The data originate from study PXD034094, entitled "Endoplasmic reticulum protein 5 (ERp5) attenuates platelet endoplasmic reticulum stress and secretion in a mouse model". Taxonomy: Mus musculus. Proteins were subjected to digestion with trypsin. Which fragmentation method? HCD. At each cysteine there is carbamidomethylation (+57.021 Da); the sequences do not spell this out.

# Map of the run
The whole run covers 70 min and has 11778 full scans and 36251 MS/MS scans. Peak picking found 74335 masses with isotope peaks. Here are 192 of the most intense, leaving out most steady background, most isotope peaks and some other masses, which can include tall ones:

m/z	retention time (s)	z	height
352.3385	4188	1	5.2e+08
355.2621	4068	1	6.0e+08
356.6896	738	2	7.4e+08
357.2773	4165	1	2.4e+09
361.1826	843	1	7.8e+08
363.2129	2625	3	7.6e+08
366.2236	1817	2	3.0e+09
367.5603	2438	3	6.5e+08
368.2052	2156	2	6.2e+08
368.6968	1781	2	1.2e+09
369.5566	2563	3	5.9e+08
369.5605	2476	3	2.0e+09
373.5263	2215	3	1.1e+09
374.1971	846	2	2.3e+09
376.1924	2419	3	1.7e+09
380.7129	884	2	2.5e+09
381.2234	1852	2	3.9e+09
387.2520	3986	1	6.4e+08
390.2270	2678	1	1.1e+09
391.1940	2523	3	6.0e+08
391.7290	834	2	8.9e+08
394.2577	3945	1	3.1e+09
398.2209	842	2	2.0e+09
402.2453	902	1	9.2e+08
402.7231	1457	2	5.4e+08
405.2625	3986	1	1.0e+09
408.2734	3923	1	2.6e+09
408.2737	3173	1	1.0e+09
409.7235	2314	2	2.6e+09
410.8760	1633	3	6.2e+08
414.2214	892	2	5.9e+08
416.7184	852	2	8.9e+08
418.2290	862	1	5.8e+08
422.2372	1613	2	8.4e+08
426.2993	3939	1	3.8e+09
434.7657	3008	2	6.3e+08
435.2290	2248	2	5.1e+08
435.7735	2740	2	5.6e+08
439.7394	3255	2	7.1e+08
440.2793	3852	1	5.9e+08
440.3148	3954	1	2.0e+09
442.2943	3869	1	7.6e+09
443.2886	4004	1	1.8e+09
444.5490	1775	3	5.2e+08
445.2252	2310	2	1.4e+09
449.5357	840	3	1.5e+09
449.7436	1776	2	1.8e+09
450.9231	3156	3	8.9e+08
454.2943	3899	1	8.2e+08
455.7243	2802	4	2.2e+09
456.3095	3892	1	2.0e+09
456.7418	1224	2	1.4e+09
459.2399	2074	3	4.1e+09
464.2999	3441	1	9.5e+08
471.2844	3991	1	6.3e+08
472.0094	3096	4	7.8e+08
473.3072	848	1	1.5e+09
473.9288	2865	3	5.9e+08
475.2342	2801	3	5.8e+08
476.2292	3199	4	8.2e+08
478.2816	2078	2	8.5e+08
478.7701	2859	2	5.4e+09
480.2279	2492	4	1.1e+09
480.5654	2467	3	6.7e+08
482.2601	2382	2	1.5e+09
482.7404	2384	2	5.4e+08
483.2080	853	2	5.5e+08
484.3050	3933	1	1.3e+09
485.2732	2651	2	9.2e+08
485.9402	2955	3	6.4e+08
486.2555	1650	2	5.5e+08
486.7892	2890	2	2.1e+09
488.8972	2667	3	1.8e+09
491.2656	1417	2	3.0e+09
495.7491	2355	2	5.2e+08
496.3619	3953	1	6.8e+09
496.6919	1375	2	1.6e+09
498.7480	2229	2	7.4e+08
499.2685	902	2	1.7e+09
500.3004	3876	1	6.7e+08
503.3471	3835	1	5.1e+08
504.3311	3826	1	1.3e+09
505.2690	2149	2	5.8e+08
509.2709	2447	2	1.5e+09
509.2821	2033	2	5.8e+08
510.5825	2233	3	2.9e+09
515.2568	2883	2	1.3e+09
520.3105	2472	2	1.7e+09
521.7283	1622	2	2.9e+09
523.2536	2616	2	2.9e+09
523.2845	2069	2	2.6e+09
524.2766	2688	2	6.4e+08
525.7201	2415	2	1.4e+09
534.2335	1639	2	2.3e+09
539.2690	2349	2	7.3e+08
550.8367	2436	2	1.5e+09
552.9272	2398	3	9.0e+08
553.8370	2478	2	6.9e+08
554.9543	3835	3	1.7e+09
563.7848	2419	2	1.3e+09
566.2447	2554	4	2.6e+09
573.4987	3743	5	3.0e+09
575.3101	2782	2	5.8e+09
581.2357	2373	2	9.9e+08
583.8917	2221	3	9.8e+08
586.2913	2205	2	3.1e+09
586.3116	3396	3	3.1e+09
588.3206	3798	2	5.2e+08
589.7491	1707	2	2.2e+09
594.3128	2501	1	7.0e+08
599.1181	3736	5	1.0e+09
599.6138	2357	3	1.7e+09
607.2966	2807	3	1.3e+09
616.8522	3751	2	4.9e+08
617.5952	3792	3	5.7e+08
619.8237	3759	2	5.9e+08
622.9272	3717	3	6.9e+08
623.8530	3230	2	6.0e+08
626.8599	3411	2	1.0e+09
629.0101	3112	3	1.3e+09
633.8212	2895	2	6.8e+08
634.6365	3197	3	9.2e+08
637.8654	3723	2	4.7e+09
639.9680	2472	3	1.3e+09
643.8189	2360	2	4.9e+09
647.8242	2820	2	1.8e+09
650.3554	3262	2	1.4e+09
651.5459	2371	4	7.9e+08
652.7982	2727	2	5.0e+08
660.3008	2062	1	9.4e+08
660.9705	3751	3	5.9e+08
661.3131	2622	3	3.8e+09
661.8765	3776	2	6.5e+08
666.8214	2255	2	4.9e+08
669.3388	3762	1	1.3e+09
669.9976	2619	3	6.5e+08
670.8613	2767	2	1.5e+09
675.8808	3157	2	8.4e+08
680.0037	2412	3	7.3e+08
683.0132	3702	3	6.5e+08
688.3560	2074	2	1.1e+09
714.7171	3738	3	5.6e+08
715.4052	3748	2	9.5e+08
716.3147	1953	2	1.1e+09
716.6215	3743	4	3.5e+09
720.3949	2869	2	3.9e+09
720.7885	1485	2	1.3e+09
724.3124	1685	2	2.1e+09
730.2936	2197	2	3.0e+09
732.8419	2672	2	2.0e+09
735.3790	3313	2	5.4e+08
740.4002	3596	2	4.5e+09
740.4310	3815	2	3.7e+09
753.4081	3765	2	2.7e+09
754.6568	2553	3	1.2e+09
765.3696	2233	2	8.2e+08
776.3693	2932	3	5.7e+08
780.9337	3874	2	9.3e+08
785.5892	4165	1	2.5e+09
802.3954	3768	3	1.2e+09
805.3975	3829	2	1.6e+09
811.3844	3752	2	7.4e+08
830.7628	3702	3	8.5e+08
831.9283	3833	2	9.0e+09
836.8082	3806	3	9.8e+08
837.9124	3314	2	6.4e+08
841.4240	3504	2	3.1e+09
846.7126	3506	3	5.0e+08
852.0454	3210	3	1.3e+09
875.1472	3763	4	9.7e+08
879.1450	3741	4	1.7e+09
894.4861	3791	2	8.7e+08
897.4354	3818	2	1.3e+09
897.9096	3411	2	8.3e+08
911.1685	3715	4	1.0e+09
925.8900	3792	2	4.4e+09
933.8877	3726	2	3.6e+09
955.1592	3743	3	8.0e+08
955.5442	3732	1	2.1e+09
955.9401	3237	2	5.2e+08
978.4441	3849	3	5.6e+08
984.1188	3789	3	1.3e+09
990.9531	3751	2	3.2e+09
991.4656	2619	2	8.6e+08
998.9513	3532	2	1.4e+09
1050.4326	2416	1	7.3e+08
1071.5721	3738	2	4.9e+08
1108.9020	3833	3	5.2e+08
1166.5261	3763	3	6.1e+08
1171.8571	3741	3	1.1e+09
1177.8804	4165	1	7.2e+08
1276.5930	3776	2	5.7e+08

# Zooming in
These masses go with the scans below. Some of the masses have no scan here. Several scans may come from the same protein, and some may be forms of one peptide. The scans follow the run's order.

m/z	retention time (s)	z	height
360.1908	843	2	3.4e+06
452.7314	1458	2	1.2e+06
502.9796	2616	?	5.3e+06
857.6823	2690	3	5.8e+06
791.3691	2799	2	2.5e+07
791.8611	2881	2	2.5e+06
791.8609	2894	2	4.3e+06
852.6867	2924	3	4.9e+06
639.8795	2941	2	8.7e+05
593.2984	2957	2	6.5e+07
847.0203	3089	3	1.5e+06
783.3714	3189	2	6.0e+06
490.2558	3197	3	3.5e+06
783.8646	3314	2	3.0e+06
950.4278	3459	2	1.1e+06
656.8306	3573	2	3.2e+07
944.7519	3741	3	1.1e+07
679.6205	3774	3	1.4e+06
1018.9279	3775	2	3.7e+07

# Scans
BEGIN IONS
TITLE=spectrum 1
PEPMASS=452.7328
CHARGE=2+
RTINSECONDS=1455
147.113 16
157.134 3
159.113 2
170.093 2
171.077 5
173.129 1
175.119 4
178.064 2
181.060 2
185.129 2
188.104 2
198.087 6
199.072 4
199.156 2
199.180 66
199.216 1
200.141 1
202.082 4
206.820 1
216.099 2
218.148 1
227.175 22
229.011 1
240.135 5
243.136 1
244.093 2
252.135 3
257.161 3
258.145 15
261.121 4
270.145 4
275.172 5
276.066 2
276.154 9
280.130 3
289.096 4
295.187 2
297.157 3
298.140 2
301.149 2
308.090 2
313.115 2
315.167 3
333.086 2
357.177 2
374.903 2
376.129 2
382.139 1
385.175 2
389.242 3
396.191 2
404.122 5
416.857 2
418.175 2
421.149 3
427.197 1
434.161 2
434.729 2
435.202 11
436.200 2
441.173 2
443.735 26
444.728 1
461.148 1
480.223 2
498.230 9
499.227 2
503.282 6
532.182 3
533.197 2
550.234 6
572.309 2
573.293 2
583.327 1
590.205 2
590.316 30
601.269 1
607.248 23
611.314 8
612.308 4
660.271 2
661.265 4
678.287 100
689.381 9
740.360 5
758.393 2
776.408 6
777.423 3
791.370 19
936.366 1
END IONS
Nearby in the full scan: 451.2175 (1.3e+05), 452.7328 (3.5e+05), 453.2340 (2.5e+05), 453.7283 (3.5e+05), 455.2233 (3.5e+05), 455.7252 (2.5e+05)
Peak identities: [(147.113, "y1"), (275.172, "y2"), (435.202, "y3"), (550.234, "y4"), (607.248, "y5"), (678.287, "y6"), (791.370, "y7"), (396.191, "y7++"), (227.175, "b2"), (257.161, "y2-H2O"), (258.145, "y2-NH3"), (418.175, "y3-NH3"), (533.197, "y4-NH3"), (660.271, "y6-H2O"), (661.265, "y6-NH3"), (199.180, "a2"), (157.134, "int. LA-CO"), (185.129, "int. LA"), (244.093, "int. AGD"), (276.066, "int. DC"), (289.096, "int. CQ"), (333.086, "int. GDC"), (357.177, "int. LAGD"), (404.122, "int. DCQ"), (461.148, "int. GDCQ")]
Putative peptide: LLAGDCQK [secure]
From: von Willebrand factor (Vwf, Q8CIZ8)

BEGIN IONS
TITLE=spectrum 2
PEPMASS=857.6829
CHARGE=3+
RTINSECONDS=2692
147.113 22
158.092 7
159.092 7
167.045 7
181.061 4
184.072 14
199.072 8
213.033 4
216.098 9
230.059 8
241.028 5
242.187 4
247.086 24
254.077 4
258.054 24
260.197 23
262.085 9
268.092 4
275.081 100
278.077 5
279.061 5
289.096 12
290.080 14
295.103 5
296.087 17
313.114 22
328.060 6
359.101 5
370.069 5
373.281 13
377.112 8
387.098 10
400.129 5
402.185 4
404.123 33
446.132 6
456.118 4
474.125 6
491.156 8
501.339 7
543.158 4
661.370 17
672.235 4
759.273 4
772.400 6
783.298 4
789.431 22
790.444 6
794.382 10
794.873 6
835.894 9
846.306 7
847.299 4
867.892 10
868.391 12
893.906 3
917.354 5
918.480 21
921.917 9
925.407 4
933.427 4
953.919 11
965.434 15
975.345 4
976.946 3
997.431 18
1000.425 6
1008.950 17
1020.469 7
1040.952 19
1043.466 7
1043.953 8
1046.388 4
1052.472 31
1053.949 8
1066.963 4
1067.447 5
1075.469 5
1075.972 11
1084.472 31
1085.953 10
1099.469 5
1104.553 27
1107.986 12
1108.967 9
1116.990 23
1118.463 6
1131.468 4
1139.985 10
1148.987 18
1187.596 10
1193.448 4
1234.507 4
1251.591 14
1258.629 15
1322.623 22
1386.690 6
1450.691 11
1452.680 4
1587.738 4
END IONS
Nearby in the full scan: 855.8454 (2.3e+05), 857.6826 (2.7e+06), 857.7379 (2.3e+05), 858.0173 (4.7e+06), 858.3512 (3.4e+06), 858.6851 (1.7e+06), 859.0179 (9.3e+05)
Peak identities: [(147.113, "y1"), (260.197, "y2"), (373.281, "y3"), (501.339, "y4"), (661.370, "y5"), (789.431, "y6"), (918.480, "y7"), (1104.553, "y8"), (1251.591, "y9"), (1322.623, "y10"), (1450.691, "y11"), (1587.738, "y12"), (794.382, "y12++"), (867.892, "y13++"), (925.407, "y14++"), (953.919, "y15++"), (997.431, "y16++"), (1040.952, "y17++"), (1084.472, "y18++"), (1148.987, "y19++"), (275.081, "b2"), (404.123, "b3"), (491.156, "b4"), (242.187, "y2-H2O"), (772.400, "y6-NH3"), (1258.629, "y10-CH4SO"), (1386.690, "y11-CH4SO"), (835.894, "y13-CH4SO++"), (921.917, "y15-CH4SO++"), (965.434, "y16-CH4SO++"), (1008.950, "y17-CH4SO++"), (1052.472, "y18-CH4SO++"), (1075.469, "y18-H2O++"), (1116.990, "y19-CH4SO++"), (1139.985, "y19-H2O++"), (258.054, "b2-NH3"), (387.098, "b3-NH3"), (474.125, "b4-NH3"), (247.086, "a2"), (262.085, "int. CE-CO"), (289.096, "int. QC"), (290.080, "int. CE"), (359.101, "int. CES-H2O"), (377.112, "int. CES"), (400.129, "int. DM(+15.99)H"), (159.092, "W immonium"), (868.391, "y13++ M+1"), (1075.972, "y18-H2O++ M+1")]
Putative peptide: NCESSSGDM(+15.99)HQAM(+15.99)WEQCQLLK [secure]
From: von Willebrand factor (Vwf, Q8CIZ8)

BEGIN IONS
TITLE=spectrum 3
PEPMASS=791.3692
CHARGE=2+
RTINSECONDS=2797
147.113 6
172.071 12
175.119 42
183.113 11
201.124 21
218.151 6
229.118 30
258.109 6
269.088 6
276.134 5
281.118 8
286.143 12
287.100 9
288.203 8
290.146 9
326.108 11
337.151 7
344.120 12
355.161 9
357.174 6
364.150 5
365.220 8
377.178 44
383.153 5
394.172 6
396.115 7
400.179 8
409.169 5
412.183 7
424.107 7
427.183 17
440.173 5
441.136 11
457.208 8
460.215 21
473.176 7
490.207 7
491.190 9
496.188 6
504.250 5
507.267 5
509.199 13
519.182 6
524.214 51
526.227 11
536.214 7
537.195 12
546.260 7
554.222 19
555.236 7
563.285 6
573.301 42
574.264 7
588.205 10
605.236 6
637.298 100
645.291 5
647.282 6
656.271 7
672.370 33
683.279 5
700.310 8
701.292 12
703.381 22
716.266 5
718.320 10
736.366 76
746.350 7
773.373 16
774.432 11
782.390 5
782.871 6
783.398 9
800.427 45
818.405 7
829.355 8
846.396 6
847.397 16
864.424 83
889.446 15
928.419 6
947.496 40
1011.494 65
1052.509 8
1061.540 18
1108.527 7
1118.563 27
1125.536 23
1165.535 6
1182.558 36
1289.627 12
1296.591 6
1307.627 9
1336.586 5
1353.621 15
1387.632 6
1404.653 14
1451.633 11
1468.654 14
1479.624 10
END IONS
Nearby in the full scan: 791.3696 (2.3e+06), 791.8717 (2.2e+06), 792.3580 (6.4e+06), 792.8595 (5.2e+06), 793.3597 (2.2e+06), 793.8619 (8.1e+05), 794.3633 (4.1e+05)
Peak identities: [(175.119, "y1"), (290.146, "y2"), (377.178, "y3"), (524.214, "y4"), (637.298, "y5"), (736.366, "y6"), (864.424, "y7"), (1011.494, "y8"), (1125.536, "y9"), (1182.558, "y10"), (1296.591, "y11"), (1353.621, "y12"), (1468.654, "y13"), (229.118, "b2"), (286.143, "b3"), (400.179, "b4"), (457.208, "b5"), (718.320, "b7"), (460.215, "y4-CH4SO"), (573.301, "y5-CH4SO"), (672.370, "y6-CH4SO"), (800.427, "y7-CH4SO"), (847.397, "y7-NH3"), (947.496, "y8-CH4SO"), (1061.540, "y9-CH4SO"), (1118.563, "y10-CH4SO"), (1165.535, "y10-NH3"), (1289.627, "y12-CH4SO"), (1336.586, "y12-NH3"), (1404.653, "y13-CH4SO"), (1451.633, "y13-NH3"), (383.153, "b4-NH3"), (440.173, "b5-NH3"), (554.222, "b6-NH3"), (700.310, "b7-H2O"), (701.292, "b7-NH3"), (829.355, "b8-NH3"), (928.419, "b9-NH3"), (201.124, "a2"), (172.071, "int. GN"), (276.134, "int. FQ"), (287.100, "int. DGN"), (344.120, "int. DGNG")]
Putative peptide: IDGNGNFQVLM(+15.99)SDR [secure]
From: von Willebrand factor (Vwf, Q8CIZ8)

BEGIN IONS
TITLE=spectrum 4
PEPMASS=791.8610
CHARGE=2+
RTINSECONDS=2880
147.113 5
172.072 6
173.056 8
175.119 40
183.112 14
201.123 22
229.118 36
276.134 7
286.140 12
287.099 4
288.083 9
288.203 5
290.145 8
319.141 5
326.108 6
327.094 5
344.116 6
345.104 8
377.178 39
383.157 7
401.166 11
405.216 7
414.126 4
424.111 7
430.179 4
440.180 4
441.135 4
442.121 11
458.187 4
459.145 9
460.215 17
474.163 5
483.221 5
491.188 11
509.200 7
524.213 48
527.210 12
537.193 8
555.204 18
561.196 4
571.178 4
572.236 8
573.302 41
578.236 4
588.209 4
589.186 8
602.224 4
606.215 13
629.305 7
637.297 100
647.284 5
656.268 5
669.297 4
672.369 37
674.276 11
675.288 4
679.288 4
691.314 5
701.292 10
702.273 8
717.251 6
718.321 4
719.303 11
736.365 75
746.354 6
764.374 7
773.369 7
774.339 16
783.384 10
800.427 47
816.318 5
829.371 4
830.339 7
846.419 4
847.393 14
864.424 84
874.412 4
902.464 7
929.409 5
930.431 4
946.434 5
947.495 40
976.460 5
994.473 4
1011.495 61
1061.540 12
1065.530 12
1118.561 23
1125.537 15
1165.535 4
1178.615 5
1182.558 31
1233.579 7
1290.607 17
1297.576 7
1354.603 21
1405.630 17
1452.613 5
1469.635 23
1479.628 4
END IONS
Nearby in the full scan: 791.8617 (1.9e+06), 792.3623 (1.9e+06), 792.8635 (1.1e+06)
Relative to scan 3, this peptide measures about 0.98 Da heavier. The peaks in common include that scan's y3, y4, y5, y6, y7, y8, y9 and y10. Moved by the same mass: that scan's b4 to 401.166, b5 to 458.187, b7 to 719.303, y11 to 1297.576, y12 to 1354.603.
Peak identities: [(175.119, "y1"), (290.145, "y2"), (377.178, "y3"), (524.213, "y4"), (637.297, "y5"), (736.365, "y6"), (864.424, "y7"), (1011.495, "y8"), (1125.537, "y9"), (1182.558, "y10"), (1297.576, "y11"), (1354.603, "y12"), (1469.635, "y13"), (229.118, "b2"), (286.140, "b3"), (401.166, "b4"), (458.187, "b5"), (572.236, "b6"), (719.303, "b7"), (946.434, "b9"), (460.215, "y4-CH4SO"), (573.302, "y5-CH4SO"), (672.369, "y6-CH4SO"), (800.427, "y7-CH4SO"), (846.419, "y7-H2O"), (847.393, "y7-NH3"), (947.495, "y8-CH4SO"), (994.473, "y8-NH3"), (1061.540, "y9-CH4SO"), (1118.561, "y10-CH4SO"), (1165.535, "y10-NH3"), (1233.579, "y11-CH4SO"), (1290.607, "y12-CH4SO"), (669.297, "y12-NH3++"), (1405.630, "y13-CH4SO"), (1452.613, "y13-NH3"), (383.157, "b4-H2O"), (440.180, "b5-H2O"), (555.204, "b6-NH3"), (701.292, "b7-H2O"), (702.273, "b7-NH3"), (830.339, "b8-NH3"), (201.123, "a2"), (172.072, "int. GN"), (173.056, "int. DG"), (276.134, "int. FQ"), (287.099, "int. N(+0.98)GN"), (288.083, "int. DGN(+0.98)"), (319.141, "int. GNF"), (345.104, "int. DGN(+0.98)G")]
Putative peptide: IDGN(+0.98)GNFQVLM(+15.99)SDR [secure]
From: von Willebrand factor (Vwf, Q8CIZ8)

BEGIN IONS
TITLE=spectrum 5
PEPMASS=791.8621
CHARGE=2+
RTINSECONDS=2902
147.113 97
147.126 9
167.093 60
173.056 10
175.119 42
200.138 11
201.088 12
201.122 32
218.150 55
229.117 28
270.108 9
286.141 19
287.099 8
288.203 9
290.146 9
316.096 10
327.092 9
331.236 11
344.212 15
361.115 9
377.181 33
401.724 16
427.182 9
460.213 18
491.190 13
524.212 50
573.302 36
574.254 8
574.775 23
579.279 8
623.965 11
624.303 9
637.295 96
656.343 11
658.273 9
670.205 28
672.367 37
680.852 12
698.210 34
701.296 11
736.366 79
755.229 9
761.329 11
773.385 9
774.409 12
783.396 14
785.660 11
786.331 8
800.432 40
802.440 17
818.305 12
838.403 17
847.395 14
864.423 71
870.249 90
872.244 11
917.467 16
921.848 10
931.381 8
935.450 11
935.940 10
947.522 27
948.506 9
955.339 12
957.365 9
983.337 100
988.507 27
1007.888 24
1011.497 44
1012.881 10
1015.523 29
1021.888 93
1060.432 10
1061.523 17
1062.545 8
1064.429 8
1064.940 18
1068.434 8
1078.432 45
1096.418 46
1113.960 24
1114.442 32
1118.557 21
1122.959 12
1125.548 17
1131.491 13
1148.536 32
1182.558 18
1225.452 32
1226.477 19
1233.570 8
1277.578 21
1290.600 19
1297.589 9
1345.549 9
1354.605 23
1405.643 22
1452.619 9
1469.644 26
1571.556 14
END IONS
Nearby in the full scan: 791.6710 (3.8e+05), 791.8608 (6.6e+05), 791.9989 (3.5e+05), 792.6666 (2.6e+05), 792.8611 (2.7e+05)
The same precursor as scan 4 and at about the same time. Recurring here: that scan's y6, y7, y8, y9, y10, y11, y12 and y13.
Peak identities: [(175.119, "y1"), (290.146, "y2"), (377.181, "y3"), (524.212, "y4"), (637.295, "y5"), (736.366, "y6"), (864.423, "y7"), (1011.497, "y8"), (1125.548, "y9"), (1182.558, "y10"), (1297.589, "y11"), (1354.605, "y12"), (1469.644, "y13"), (229.117, "b2"), (286.141, "b3"), (460.213, "y4-CH4SO"), (573.302, "y5-CH4SO"), (672.367, "y6-CH4SO"), (800.432, "y7-CH4SO"), (847.395, "y7-NH3"), (1118.557, "y10-CH4SO"), (1290.600, "y12-CH4SO"), (1405.643, "y13-CH4SO"), (1452.619, "y13-NH3"), (701.296, "b7-H2O"), (201.122, "a2"), (287.099, "int. N(+0.98)GN")]
Putative peptide: IDGN(+0.98)GNFQVLM(+15.99)SDR [secure]
From: von Willebrand factor (Vwf, Q8CIZ8)

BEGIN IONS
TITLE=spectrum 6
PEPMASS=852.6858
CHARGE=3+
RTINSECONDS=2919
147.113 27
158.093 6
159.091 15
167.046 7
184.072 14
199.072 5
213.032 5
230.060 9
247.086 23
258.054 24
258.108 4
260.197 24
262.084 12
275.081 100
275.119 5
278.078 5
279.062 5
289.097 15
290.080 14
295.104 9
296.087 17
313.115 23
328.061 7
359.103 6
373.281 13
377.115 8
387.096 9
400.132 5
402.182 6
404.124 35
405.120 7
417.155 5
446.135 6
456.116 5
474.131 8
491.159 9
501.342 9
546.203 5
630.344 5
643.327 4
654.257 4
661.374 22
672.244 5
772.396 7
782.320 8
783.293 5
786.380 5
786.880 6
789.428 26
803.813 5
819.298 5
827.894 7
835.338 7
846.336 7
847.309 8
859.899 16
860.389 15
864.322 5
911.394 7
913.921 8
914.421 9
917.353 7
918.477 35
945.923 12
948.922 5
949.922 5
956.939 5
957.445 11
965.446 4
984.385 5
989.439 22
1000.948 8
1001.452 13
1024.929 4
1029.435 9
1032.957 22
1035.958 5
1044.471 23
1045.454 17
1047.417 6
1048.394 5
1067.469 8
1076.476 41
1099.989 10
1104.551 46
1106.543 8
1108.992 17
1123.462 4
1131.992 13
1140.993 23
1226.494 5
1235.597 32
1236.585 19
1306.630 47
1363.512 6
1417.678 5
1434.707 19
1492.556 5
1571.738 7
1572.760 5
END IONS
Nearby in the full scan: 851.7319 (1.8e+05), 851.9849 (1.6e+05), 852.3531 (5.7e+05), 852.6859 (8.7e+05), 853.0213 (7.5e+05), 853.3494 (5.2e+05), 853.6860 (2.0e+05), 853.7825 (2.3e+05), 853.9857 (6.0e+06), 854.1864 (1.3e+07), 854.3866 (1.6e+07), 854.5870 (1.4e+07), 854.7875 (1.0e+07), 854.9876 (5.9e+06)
Peak identities: [(147.113, "y1"), (260.197, "y2"), (373.281, "y3"), (501.342, "y4"), (661.374, "y5"), (789.428, "y6"), (918.477, "y7"), (1104.551, "y8"), (1235.597, "y9"), (1306.630, "y10"), (1434.707, "y11"), (1571.738, "y12"), (786.380, "y12++"), (859.899, "y13++"), (945.923, "y15++"), (989.439, "y16++"), (1032.957, "y17++"), (1076.476, "y18++"), (1140.993, "y19++"), (275.081, "b2"), (404.124, "b3"), (491.159, "b4"), (819.298, "b14++"), (772.396, "y6-NH3"), (1417.678, "y11-NH3"), (827.894, "y13-CH4SO++"), (913.921, "y15-CH4SO++"), (957.445, "y16-CH4SO++"), (1044.471, "y18-CH4SO++"), (1067.469, "y18-H2O++"), (1108.992, "y19-CH4SO++"), (1131.992, "y19-H2O++"), (258.054, "b2-NH3"), (387.096, "b3-NH3"), (474.131, "b4-NH3"), (247.086, "a2"), (258.108, "int. EQ"), (262.084, "int. CE-CO"), (289.097, "int. QC"), (290.080, "int. CE"), (359.103, "int. CES-H2O"), (377.115, "int. CES"), (400.132, "int. DM(+15.99)H"), (402.182, "int. CQL"), (417.155, "int. QCQ"), (546.203, "int. EQCQ"), (159.091, "W immonium"), (786.880, "y12++ M+1"), (914.421, "y15-CH4SO++ M+1")]
Putative peptide: NCESSSGDM(+15.99)HQAMWEQCQLLK isolated at M+1 [secure]
From: von Willebrand factor (Vwf, Q8CIZ8)

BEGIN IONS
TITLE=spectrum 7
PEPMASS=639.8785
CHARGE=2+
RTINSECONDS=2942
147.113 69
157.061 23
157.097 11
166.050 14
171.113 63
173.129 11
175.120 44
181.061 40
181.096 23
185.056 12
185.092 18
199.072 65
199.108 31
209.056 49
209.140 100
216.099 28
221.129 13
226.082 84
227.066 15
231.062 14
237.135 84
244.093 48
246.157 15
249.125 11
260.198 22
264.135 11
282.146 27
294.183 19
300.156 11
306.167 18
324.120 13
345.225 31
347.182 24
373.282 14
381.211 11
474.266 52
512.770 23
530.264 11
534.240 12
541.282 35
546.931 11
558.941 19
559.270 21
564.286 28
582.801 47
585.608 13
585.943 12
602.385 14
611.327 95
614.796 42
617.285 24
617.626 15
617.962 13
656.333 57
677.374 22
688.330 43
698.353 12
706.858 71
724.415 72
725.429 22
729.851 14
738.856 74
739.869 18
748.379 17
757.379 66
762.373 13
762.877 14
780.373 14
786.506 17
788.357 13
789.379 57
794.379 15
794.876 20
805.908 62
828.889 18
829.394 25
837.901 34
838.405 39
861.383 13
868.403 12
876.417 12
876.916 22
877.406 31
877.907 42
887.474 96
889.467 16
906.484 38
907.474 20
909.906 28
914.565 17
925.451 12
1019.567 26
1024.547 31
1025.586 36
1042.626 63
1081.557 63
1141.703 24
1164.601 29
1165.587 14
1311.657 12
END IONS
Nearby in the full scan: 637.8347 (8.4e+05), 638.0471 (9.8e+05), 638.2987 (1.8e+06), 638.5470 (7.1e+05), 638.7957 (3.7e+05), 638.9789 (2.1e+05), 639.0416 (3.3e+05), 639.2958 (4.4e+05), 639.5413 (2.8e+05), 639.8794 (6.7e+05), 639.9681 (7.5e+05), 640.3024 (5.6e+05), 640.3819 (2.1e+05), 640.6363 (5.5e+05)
Peak identities: [(147.113, "y1"), (260.198, "y2"), (373.282, "y3"), (602.385, "y5"), (786.506, "y7"), (914.565, "y8"), (1042.626, "y9"), (1141.703, "y10"), (237.135, "b2"), (564.286, "b5"), (677.374, "b6"), (906.484, "b8"), (1019.567, "b9"), (1025.586, "y9-NH3"), (347.182, "b3-H2O"), (889.467, "b8-NH3"), (209.140, "a2")]
Putative peptide: HVQQALTQLLK [secure]
From: Complement component C1q receptor (Cd93, O89103)
Another precursor seems to contribute: ENPTTFM(+15.99)GHYLHEVAR, charge 3, m/z 639.97; its peaks: y1 175.120, b2 244.093, y2 246.157, y3 345.225, y4 474.266, y5 611.327, y6 724.415, y7 887.474, y9 1081.557

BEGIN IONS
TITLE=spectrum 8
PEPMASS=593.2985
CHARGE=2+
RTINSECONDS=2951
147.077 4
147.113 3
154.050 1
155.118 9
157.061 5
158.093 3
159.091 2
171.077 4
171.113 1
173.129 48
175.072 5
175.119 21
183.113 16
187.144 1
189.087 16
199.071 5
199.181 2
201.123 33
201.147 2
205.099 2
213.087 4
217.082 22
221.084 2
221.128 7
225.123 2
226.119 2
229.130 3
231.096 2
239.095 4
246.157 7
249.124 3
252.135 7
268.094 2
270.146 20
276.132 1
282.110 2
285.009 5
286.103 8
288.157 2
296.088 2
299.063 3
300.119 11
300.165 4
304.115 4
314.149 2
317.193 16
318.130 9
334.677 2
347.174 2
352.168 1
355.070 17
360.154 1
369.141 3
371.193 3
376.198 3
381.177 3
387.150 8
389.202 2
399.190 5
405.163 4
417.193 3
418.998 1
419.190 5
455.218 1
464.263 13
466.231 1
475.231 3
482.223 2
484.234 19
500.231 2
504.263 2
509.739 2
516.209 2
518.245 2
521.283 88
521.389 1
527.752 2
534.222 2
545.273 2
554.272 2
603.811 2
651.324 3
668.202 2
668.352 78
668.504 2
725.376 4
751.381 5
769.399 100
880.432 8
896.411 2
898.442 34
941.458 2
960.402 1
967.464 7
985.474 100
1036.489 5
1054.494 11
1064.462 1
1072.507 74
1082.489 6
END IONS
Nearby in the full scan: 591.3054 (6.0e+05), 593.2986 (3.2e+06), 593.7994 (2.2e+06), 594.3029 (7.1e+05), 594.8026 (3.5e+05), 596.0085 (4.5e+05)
Peak identities: [(175.119, "y1"), (246.157, "y2"), (317.193, "y3"), (464.263, "y4"), (521.283, "y5"), (668.352, "y6"), (334.677, "y6++"), (769.399, "y7"), (898.442, "y8"), (985.474, "y9"), (1072.507, "y10"), (201.123, "b2"), (288.157, "b3"), (518.245, "b5"), (158.093, "y1-NH3"), (229.130, "y2-NH3"), (300.165, "y3-NH3"), (651.324, "y6-NH3"), (376.198, "y7-H2O++"), (880.432, "y8-H2O"), (967.464, "y9-H2O"), (484.234, "y9-H2O++"), (1054.494, "y10-H2O"), (527.752, "y10-H2O++"), (183.113, "b2-H2O"), (270.146, "b3-H2O"), (399.190, "b4-H2O"), (500.231, "b5-H2O"), (173.129, "a2"), (147.077, "int. SS-CO"), (157.061, "int. SS-H2O"), (175.072, "int. SS"), (189.087, "int. SE-CO"), (199.071, "int. SE-H2O"), (205.099, "int. FG"), (213.087, "int. ET-H2O"), (217.082, "int. SE"), (221.128, "int. TF-CO"), (231.096, "int. ET"), (249.124, "int. TF"), (276.132, "int. GFA"), (286.103, "int. SSE-H2O"), (300.119, "int. SET-H2O"), (304.115, "int. SSE"), (318.130, "int. SET"), (347.174, "int. GFAA"), (352.168, "int. FGF"), (405.163, "int. SSET")]
Putative peptide: LSSETFGFAAR [secure]
From: von Willebrand factor (Vwf, Q8CIZ8)

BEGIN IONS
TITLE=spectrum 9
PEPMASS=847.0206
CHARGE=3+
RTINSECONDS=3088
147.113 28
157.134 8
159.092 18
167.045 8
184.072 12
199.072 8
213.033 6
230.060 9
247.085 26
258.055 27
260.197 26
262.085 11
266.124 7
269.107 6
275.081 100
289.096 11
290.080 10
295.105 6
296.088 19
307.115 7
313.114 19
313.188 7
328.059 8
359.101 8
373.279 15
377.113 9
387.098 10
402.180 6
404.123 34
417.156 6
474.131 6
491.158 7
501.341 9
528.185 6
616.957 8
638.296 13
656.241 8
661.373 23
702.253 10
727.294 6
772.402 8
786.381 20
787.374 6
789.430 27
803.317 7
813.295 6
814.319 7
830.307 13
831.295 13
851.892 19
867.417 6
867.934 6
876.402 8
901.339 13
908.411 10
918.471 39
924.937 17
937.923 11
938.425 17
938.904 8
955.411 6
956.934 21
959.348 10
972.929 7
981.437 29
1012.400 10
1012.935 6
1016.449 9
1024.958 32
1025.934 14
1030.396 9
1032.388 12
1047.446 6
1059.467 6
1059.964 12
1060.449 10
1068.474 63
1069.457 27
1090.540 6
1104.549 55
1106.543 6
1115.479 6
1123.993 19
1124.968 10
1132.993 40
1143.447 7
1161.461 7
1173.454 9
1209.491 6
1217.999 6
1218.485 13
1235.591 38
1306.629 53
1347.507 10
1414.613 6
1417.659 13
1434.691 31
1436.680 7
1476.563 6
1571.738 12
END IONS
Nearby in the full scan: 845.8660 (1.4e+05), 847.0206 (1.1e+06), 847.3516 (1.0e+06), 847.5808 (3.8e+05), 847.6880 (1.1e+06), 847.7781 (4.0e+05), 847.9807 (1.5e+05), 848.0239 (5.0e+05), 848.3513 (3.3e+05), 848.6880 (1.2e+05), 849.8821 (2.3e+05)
Relative to scan 2, the neutral mass is about 31.99 Da lighter. The peaks in common include scan 2's y1, y2, y3, y4, y5, y6, y7 and y8. Shifted by that mass, divided by the ion's charge: scan 2's y13++ to 851.892, y15++ to 937.923, y16++ to 981.437, y17++ to 1024.958, y18++ to 1068.474.
Peak identities: [(147.113, "y1"), (260.197, "y2"), (373.279, "y3"), (501.341, "y4"), (661.373, "y5"), (789.430, "y6"), (918.471, "y7"), (1104.549, "y8"), (1235.591, "y9"), (1306.629, "y10"), (1434.691, "y11"), (1571.738, "y12"), (786.381, "y12++"), (851.892, "y13++"), (937.923, "y15++"), (981.437, "y16++"), (1024.958, "y17++"), (1068.474, "y18++"), (1132.993, "y19++"), (275.081, "b2"), (404.123, "b3"), (491.158, "b4"), (772.402, "y6-NH3"), (1417.659, "y11-NH3"), (972.929, "y16-NH3++"), (1016.449, "y17-NH3++"), (1059.467, "y18-H2O++"), (1059.964, "y18-NH3++"), (1123.993, "y19-H2O++"), (258.055, "b2-NH3"), (387.098, "b3-NH3"), (474.131, "b4-NH3"), (247.085, "a2"), (262.085, "int. CE-CO"), (266.124, "int. HQ"), (269.107, "int. MH"), (289.096, "int. QC"), (290.080, "int. CE"), (359.101, "int. CES-H2O"), (377.113, "int. CES"), (402.180, "int. CQL"), (417.156, "int. QCQ"), (159.092, "W immonium"), (938.425, "y15++ M+1")]
Putative peptide: NCESSSGDMHQAMWEQCQLLK [secure]
From: von Willebrand factor (Vwf, Q8CIZ8)

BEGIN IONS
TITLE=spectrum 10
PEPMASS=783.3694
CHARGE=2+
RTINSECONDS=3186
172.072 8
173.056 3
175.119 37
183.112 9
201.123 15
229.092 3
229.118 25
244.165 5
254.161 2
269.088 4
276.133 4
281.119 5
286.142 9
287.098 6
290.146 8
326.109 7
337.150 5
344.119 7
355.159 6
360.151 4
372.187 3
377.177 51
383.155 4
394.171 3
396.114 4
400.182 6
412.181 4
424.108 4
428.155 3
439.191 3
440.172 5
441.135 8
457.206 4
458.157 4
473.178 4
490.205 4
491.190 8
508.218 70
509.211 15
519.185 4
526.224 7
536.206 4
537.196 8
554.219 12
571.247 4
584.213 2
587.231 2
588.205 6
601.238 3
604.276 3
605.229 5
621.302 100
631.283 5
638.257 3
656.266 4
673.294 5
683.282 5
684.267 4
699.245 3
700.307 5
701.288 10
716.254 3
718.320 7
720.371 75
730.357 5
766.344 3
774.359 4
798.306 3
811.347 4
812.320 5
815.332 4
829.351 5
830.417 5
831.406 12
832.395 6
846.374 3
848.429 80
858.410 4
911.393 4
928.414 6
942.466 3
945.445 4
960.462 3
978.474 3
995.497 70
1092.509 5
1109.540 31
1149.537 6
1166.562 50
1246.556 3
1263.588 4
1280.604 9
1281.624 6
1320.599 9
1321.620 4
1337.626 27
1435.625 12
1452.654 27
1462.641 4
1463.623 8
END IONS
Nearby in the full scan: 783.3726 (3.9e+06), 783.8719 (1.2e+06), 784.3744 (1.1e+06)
Relative to scan 3, this peptide measures about 16.00 Da lighter. Shared peaks include that scan's b2, b3, b4, b5, b7, y1, y2 and y3. Moved by the same mass: that scan's y4 to 508.218, y5 to 621.302, y6 to 720.371, y7 to 848.429, y8 to 995.497.
Peak identities: [(175.119, "y1"), (290.146, "y2"), (377.177, "y3"), (508.218, "y4"), (621.302, "y5"), (720.371, "y6"), (848.429, "y7"), (995.497, "y8"), (1109.540, "y9"), (1166.562, "y10"), (1280.604, "y11"), (1337.626, "y12"), (1452.654, "y13"), (229.118, "b2"), (286.142, "b3"), (400.182, "b4"), (457.206, "b5"), (571.247, "b6"), (718.320, "b7"), (846.374, "b8"), (945.445, "b9"), (360.151, "y3-NH3"), (490.205, "y4-H2O"), (491.190, "y4-NH3"), (604.276, "y5-NH3"), (830.417, "y7-H2O"), (831.406, "y7-NH3"), (978.474, "y8-NH3"), (1092.509, "y9-NH3"), (1149.537, "y10-NH3"), (1263.588, "y11-NH3"), (1320.599, "y12-NH3"), (1435.625, "y13-NH3"), (383.155, "b4-NH3"), (439.191, "b5-H2O"), (554.219, "b6-NH3"), (700.307, "b7-H2O"), (701.288, "b7-NH3"), (829.351, "b8-NH3"), (928.414, "b9-NH3"), (201.123, "a2"), (372.187, "a4"), (172.072, "int. GN"), (173.056, "int. DG"), (229.092, "int. GNG"), (276.133, "int. FQ"), (287.098, "int. DGN"), (344.119, "int. DGNG")]
Putative peptide: IDGNGNFQVLMSDR [secure]
From: von Willebrand factor (Vwf, Q8CIZ8)

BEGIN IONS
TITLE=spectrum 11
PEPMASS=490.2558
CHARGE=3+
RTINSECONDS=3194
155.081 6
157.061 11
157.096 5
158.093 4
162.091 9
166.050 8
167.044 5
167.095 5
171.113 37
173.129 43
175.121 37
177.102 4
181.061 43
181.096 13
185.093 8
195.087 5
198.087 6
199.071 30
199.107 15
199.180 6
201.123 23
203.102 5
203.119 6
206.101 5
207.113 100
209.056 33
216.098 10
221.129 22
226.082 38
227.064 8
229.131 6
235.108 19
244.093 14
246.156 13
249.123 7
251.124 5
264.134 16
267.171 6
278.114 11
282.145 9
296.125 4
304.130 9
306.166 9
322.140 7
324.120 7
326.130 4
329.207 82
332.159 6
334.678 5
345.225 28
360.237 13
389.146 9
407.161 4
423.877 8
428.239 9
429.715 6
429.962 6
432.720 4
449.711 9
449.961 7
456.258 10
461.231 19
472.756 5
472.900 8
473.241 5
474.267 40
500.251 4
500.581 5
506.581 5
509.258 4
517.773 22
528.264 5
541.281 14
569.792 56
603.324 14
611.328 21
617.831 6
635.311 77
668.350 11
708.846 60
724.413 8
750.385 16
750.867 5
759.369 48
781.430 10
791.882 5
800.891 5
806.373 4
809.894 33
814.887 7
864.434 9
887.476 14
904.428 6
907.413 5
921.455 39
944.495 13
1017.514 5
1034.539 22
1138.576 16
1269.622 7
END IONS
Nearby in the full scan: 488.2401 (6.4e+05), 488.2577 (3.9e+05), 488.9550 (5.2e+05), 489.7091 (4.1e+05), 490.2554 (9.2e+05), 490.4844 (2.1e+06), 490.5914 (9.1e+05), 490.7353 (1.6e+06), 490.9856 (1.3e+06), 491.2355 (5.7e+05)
Peak identities: [(175.121, "y1"), (360.237, "y3"), (603.324, "y5"), (750.385, "y6"), (864.434, "y7"), (432.720, "y7++"), (921.455, "y8"), (461.231, "y8++"), (1034.539, "y9"), (517.773, "y9++"), (617.831, "y11++"), (235.108, "b2"), (322.140, "b3"), (158.093, "y1-NH3"), (229.131, "y4-H2O++"), (904.428, "y8-NH3"), (1017.514, "y9-NH3"), (509.258, "y9-NH3++"), (304.130, "b3-H2O"), (207.113, "a2")]
Putative peptide: SFSILGNFQDGKR [secure]
From: von Willebrand factor (Vwf, Q8CIZ8)

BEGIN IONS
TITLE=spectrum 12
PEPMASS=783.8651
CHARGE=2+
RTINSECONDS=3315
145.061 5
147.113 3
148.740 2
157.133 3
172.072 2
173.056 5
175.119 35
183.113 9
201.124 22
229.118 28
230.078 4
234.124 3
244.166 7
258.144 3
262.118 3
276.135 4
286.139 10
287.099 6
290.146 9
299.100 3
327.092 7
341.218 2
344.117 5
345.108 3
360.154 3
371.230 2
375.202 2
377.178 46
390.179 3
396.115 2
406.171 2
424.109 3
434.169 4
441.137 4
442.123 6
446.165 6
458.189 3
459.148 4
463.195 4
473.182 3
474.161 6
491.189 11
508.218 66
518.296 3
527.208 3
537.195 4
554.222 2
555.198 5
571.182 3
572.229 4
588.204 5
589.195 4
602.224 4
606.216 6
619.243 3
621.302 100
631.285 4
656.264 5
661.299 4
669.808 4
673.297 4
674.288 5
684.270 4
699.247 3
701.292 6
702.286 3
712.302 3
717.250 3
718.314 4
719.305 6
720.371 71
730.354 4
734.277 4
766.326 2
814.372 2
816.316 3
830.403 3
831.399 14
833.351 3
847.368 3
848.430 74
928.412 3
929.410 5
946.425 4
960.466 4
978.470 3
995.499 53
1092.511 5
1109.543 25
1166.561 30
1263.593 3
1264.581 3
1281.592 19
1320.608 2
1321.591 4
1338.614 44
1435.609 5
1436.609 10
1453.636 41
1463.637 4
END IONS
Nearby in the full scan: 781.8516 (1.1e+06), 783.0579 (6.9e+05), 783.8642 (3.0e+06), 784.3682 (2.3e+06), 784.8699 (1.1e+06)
Compared with scan 10, the neutral mass is about 0.99 Da heavier. Shared peaks include scan 10's y3, y4, y5, y6, y7, y8, y9 and y10. Shifted by that mass: that scan's b5 to 458.189, b6 to 572.229, b7 to 719.305, b9 to 946.425, y11 to 1281.592.
Peak identities: [(175.119, "y1"), (290.146, "y2"), (377.178, "y3"), (508.218, "y4"), (621.302, "y5"), (720.371, "y6"), (848.430, "y7"), (995.499, "y8"), (1109.543, "y9"), (1166.561, "y10"), (1281.592, "y11"), (1338.614, "y12"), (669.808, "y12++"), (1453.636, "y13"), (229.118, "b2"), (286.139, "b3"), (458.189, "b5"), (572.229, "b6"), (719.305, "b7"), (946.425, "b9"), (360.154, "y3-NH3"), (491.189, "y4-NH3"), (831.399, "y7-NH3"), (978.470, "y8-NH3"), (1092.511, "y9-NH3"), (1320.608, "y12-H2O"), (1321.591, "y12-NH3"), (661.299, "y12-NH3++"), (1436.609, "y13-NH3"), (718.314, "y13-H2O++"), (554.222, "b6-H2O"), (701.292, "b7-H2O"), (928.412, "b9-H2O"), (201.124, "a2"), (258.144, "a3"), (145.061, "int. DG-CO"), (172.072, "int. GN"), (173.056, "int. DG"), (230.078, "int. GN(+0.98)G"), (234.124, "int. NF-CO"), (262.118, "int. NF"), (276.135, "int. FQ"), (287.099, "int. N(+0.98)GN"), (341.218, "int. QVL"), (375.202, "int. FQV"), (390.179, "int. NFQ"), (434.169, "int. N(+0.98)GNF")]
Putative peptide: IDGN(+0.98)GNFQVLMSDR [secure]
From: von Willebrand factor (Vwf, Q8CIZ8)

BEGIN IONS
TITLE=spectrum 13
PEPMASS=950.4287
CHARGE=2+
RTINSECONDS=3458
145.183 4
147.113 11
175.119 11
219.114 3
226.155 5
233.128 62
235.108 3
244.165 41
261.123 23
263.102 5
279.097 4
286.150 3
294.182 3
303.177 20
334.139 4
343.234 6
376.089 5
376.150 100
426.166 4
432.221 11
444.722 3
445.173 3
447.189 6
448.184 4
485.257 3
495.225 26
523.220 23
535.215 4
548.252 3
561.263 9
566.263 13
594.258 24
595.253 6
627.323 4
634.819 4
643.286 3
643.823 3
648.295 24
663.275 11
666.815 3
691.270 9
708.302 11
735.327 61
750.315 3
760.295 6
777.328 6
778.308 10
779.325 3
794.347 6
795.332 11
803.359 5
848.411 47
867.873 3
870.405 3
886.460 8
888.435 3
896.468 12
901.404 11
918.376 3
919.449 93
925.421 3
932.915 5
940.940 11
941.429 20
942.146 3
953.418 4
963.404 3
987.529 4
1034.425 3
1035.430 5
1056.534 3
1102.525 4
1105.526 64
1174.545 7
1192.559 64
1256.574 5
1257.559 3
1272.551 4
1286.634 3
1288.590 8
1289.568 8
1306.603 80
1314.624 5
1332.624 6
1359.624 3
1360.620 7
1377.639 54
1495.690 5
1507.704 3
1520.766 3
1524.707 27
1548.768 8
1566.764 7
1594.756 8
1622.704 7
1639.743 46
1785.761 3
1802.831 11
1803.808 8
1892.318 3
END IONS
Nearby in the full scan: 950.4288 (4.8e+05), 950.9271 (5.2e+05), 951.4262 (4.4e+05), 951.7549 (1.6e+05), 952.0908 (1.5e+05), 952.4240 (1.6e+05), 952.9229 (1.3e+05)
Peak identities: [(175.119, "y1"), (303.177, "y2"), (432.221, "y3"), (561.263, "y4"), (648.295, "y5"), (735.327, "y6"), (848.411, "y7"), (919.449, "y8"), (1105.526, "y9"), (1192.559, "y10"), (1306.603, "y11"), (1377.639, "y12"), (1524.707, "y13"), (1639.743, "y14"), (261.123, "b2"), (376.150, "b3"), (523.220, "b4"), (594.258, "b5"), (708.302, "b6"), (795.332, "b7"), (286.150, "y2-NH3"), (1174.545, "y10-H2O"), (1288.590, "y11-H2O"), (1289.568, "y11-NH3"), (1359.624, "y12-H2O"), (1360.620, "y12-NH3"), (1622.704, "y14-NH3"), (1785.761, "y15-NH3"), (691.270, "b6-NH3"), (778.308, "b7-NH3"), (963.404, "b8-H2O"), (1035.430, "b9-NH3"), (233.128, "a2"), (495.225, "a4"), (566.263, "a5"), (941.429, "prec-H2O++"), (219.114, "int. FA"), (235.108, "int. DF-CO"), (263.102, "int. DF"), (279.097, "int. YD"), (334.139, "int. DFA"), (426.166, "int. YDF"), (448.184, "int. DFAN")]
Putative peptide: PYDFANSWALSSEEQR [secure]
From: von Willebrand factor (Vwf, Q8CIZ8)

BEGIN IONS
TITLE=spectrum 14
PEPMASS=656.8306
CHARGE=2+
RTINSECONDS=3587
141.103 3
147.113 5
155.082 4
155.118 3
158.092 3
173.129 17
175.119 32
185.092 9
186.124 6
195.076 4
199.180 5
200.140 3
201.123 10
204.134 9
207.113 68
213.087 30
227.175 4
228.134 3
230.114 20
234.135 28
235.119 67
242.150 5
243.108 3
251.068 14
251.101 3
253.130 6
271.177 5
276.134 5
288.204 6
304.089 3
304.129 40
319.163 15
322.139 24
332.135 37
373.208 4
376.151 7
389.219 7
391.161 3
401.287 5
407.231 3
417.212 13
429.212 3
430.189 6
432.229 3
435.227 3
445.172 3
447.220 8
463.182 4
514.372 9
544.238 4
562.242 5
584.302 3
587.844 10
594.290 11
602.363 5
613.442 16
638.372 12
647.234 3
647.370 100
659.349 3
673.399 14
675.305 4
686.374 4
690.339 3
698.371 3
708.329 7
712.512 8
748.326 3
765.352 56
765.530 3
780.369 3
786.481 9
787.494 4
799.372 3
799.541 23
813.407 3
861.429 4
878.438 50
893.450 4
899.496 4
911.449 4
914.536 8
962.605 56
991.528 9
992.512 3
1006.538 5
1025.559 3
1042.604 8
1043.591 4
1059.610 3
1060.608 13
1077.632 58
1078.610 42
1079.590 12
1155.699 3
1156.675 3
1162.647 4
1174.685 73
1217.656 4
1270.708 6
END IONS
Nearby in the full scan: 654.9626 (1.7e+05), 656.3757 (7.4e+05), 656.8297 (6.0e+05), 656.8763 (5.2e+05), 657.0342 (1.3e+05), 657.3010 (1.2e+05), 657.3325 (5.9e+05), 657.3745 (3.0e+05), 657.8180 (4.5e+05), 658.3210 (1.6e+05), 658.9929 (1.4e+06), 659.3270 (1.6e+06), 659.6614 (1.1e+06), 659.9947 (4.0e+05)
Against scan 11, the neutral mass is about 156.10 Da lighter. Shared peaks include that scan's b3. Moved by the same mass: scan 11's y3 to 204.134 (y2 here), y5 to 447.220 (y4 here), y6 to 594.290 (y5 here), y7 to 708.329 (y6 here), y8 to 765.352 (y7 here).
Peak identities: [(147.113, "y1"), (204.134, "y2"), (319.163, "y3"), (447.220, "y4"), (594.290, "y5"), (708.329, "y6"), (765.352, "y7"), (878.438, "y8"), (991.528, "y9"), (322.139, "b3"), (435.227, "b4"), (186.124, "y2-H2O"), (429.212, "y4-H2O"), (430.189, "y4-NH3"), (748.326, "y7-NH3"), (304.129, "b3-H2O"), (417.212, "b4-H2O"), (207.113, "a2"), (407.231, "a4"), (391.161, "int. FQD")]
Putative peptide: SFSILGNFQDGK [secure]
From: von Willebrand factor (Vwf, Q8CIZ8)

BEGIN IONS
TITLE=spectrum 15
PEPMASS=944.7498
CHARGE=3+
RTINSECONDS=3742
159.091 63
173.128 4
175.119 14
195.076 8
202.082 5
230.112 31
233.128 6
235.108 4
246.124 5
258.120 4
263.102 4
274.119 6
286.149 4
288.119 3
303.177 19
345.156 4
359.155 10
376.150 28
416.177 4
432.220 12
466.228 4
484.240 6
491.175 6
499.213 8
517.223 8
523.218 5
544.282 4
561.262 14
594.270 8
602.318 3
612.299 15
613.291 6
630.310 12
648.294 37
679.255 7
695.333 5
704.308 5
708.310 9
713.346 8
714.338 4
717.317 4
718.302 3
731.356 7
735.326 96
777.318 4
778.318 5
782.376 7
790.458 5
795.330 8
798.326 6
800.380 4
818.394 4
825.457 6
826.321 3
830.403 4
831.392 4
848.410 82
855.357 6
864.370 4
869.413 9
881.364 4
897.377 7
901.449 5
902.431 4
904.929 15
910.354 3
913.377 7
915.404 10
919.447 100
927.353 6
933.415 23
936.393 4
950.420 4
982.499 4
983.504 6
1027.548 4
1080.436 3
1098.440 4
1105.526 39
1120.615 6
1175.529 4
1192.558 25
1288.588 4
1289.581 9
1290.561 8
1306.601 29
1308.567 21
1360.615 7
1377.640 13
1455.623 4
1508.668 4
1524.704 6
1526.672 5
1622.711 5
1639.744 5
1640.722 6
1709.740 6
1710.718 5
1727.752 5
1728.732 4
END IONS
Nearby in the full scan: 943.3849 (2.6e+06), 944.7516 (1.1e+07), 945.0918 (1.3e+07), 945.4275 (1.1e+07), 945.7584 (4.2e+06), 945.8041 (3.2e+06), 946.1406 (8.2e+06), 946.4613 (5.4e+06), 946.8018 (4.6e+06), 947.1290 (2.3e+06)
Compared with scan 13, the neutral mass is about 932.38 Da heavier. The peaks in common include that scan's y7, y8, y9, y10, y11, y12, y13 and y14. Shifted by that mass: that scan's b4 to 1455.623 (b13 here), b5 to 1526.672 (b14 here), b7 to 1727.752 (b16 here).
Peak identities: [(175.119, "y1"), (303.177, "y2"), (432.220, "y3"), (561.262, "y4"), (648.294, "y5"), (735.326, "y6"), (848.410, "y7"), (919.447, "y8"), (1105.526, "y9"), (1192.558, "y10"), (1306.601, "y11"), (1377.640, "y12"), (1524.704, "y13"), (1639.744, "y14"), (950.420, "y16++"), (230.112, "b2"), (359.155, "b3"), (416.177, "b4"), (517.223, "b5"), (630.310, "b6"), (731.356, "b7"), (818.394, "b8"), (933.415, "b9"), (1308.567, "b12"), (1455.623, "b13"), (1526.672, "b14"), (1727.752, "b16"), (286.149, "y2-NH3"), (717.317, "y6-H2O"), (718.302, "y6-NH3"), (830.403, "y7-H2O"), (1288.588, "y11-H2O"), (1289.581, "y11-NH3"), (1360.615, "y12-NH3"), (499.213, "b5-H2O"), (612.299, "b6-H2O"), (713.346, "b7-H2O"), (800.380, "b8-H2O"), (915.404, "b9-H2O"), (1175.529, "b11-H2O"), (1709.740, "b16-H2O"), (1710.718, "b16-NH3"), (602.318, "a6"), (202.082, "int. NS"), (235.108, "int. DF-CO"), (246.124, "int. SW-CO"), (263.102, "int. DF"), (274.119, "int. SW"), (288.119, "int. EGT"), (345.156, "int. SWA"), (376.150, "int. DPY"), (491.175, "int. DPYD"), (523.218, "int. PYDF"), (159.091, "W immonium")]
Putative peptide: TQEGTLTSDPYDFANSWALSSEEQR [probable]
From: von Willebrand factor (Vwf, Q8CIZ8)

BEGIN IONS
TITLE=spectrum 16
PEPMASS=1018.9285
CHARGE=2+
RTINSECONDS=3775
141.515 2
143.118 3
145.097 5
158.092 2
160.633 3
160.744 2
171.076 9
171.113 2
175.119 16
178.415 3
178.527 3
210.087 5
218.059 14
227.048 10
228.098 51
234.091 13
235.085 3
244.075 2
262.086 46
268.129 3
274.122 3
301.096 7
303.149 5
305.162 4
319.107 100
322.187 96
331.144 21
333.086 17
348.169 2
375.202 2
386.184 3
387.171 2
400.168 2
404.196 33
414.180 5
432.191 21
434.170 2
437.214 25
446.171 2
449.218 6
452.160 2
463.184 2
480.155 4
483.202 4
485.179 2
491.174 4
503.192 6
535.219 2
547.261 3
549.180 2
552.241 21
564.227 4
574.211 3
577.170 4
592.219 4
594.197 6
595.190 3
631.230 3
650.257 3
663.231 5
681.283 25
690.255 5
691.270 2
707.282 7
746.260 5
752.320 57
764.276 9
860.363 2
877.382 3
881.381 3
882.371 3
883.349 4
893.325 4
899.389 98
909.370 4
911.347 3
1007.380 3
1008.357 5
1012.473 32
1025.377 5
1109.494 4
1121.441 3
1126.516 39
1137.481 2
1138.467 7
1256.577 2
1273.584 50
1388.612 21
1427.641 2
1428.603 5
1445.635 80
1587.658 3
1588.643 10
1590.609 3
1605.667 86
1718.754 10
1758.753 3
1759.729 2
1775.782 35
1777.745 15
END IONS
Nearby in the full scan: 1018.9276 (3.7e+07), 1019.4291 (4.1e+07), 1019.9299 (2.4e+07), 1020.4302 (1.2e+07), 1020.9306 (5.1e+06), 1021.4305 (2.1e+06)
Peak identities: [(175.119, "y1"), (322.187, "y2"), (437.214, "y3"), (552.241, "y4"), (681.283, "y5"), (752.320, "y6"), (899.389, "y7"), (1012.473, "y8"), (1126.516, "y9"), (1273.584, "y10"), (1388.612, "y11"), (1445.635, "y12"), (1605.667, "y13"), (1718.754, "y14"), (1775.782, "y15"), (262.086, "b2"), (319.107, "b3"), (432.191, "b4"), (592.219, "b5"), (764.276, "b7"), (1025.377, "b9"), (1138.467, "b10"), (158.092, "y1-NH3"), (305.162, "y2-NH3"), (535.219, "y4-NH3"), (881.381, "y7-H2O"), (1109.494, "y9-NH3"), (1428.603, "y12-NH3"), (1587.658, "y13-H2O"), (1588.643, "y13-NH3"), (1758.753, "y15-NH3"), (244.075, "b2-H2O"), (301.096, "b3-H2O"), (414.180, "b4-H2O"), (574.211, "b5-H2O"), (631.230, "b6-H2O"), (746.260, "b7-H2O"), (893.325, "b8-H2O"), (1007.380, "b9-H2O"), (1008.357, "b9-NH3"), (1121.441, "b10-NH3"), (234.091, "a2"), (404.196, "a4"), (564.227, "a5"), (143.118, "int. GL-CO"), (171.113, "int. GL"), (218.059, "int. CG"), (274.122, "int. LC"), (331.144, "int. CGL"), (333.086, "int. CGD"), (375.202, "int. FNI"), (434.170, "int. GDFN"), (446.171, "int. LCGD"), (463.184, "int. FAED"), (480.155, "int. CGDF"), (491.174, "int. CGLC")]
Putative peptide: TCGLCGDFNIFAEDDFR [secure]
From: von Willebrand factor (Vwf, Q8CIZ8)

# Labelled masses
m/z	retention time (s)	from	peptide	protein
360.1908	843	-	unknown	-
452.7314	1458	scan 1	LLAGDCQK	Vwf
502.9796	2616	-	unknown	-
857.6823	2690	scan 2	NCESSSGDM(+15.99)HQAM(+15.99)WEQCQLLK	Vwf
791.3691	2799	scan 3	IDGNGNFQVLM(+15.99)SDR	Vwf
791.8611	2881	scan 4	IDGN(+0.98)GNFQVLM(+15.99)SDR	Vwf
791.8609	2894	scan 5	IDGN(+0.98)GNFQVLM(+15.99)SDR	Vwf
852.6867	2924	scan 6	NCESSSGDM(+15.99)HQAMWEQCQLLK isolated at M+1	Vwf
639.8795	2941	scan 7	HVQQALTQLLK	Cd93
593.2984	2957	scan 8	LSSETFGFAAR	Vwf
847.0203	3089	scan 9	NCESSSGDMHQAMWEQCQLLK	Vwf
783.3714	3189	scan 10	IDGNGNFQVLMSDR	Vwf
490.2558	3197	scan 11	SFSILGNFQDGKR	Vwf
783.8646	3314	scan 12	IDGN(+0.98)GNFQVLMSDR	Vwf
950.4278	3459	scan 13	PYDFANSWALSSEEQR	Vwf
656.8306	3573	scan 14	SFSILGNFQDGK	Vwf
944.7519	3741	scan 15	TQEGTLTSDPYDFANSWALSSEEQR	Vwf
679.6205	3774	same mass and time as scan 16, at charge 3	TCGLCGDFNIFAEDDFR	Vwf
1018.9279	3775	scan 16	TCGLCGDFNIFAEDDFR	Vwf

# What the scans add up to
- Scans 1, 2, 3, 4, 5, 6, 8, 9, 10, 11, 12, 13, 14, 15 and 16: 9 peptides of von Willebrand factor (Vwf, Q8CIZ8). These scans cover residues 60-67, 69-81, 129-153, 158-199 and 209-229 of its 2813 residues.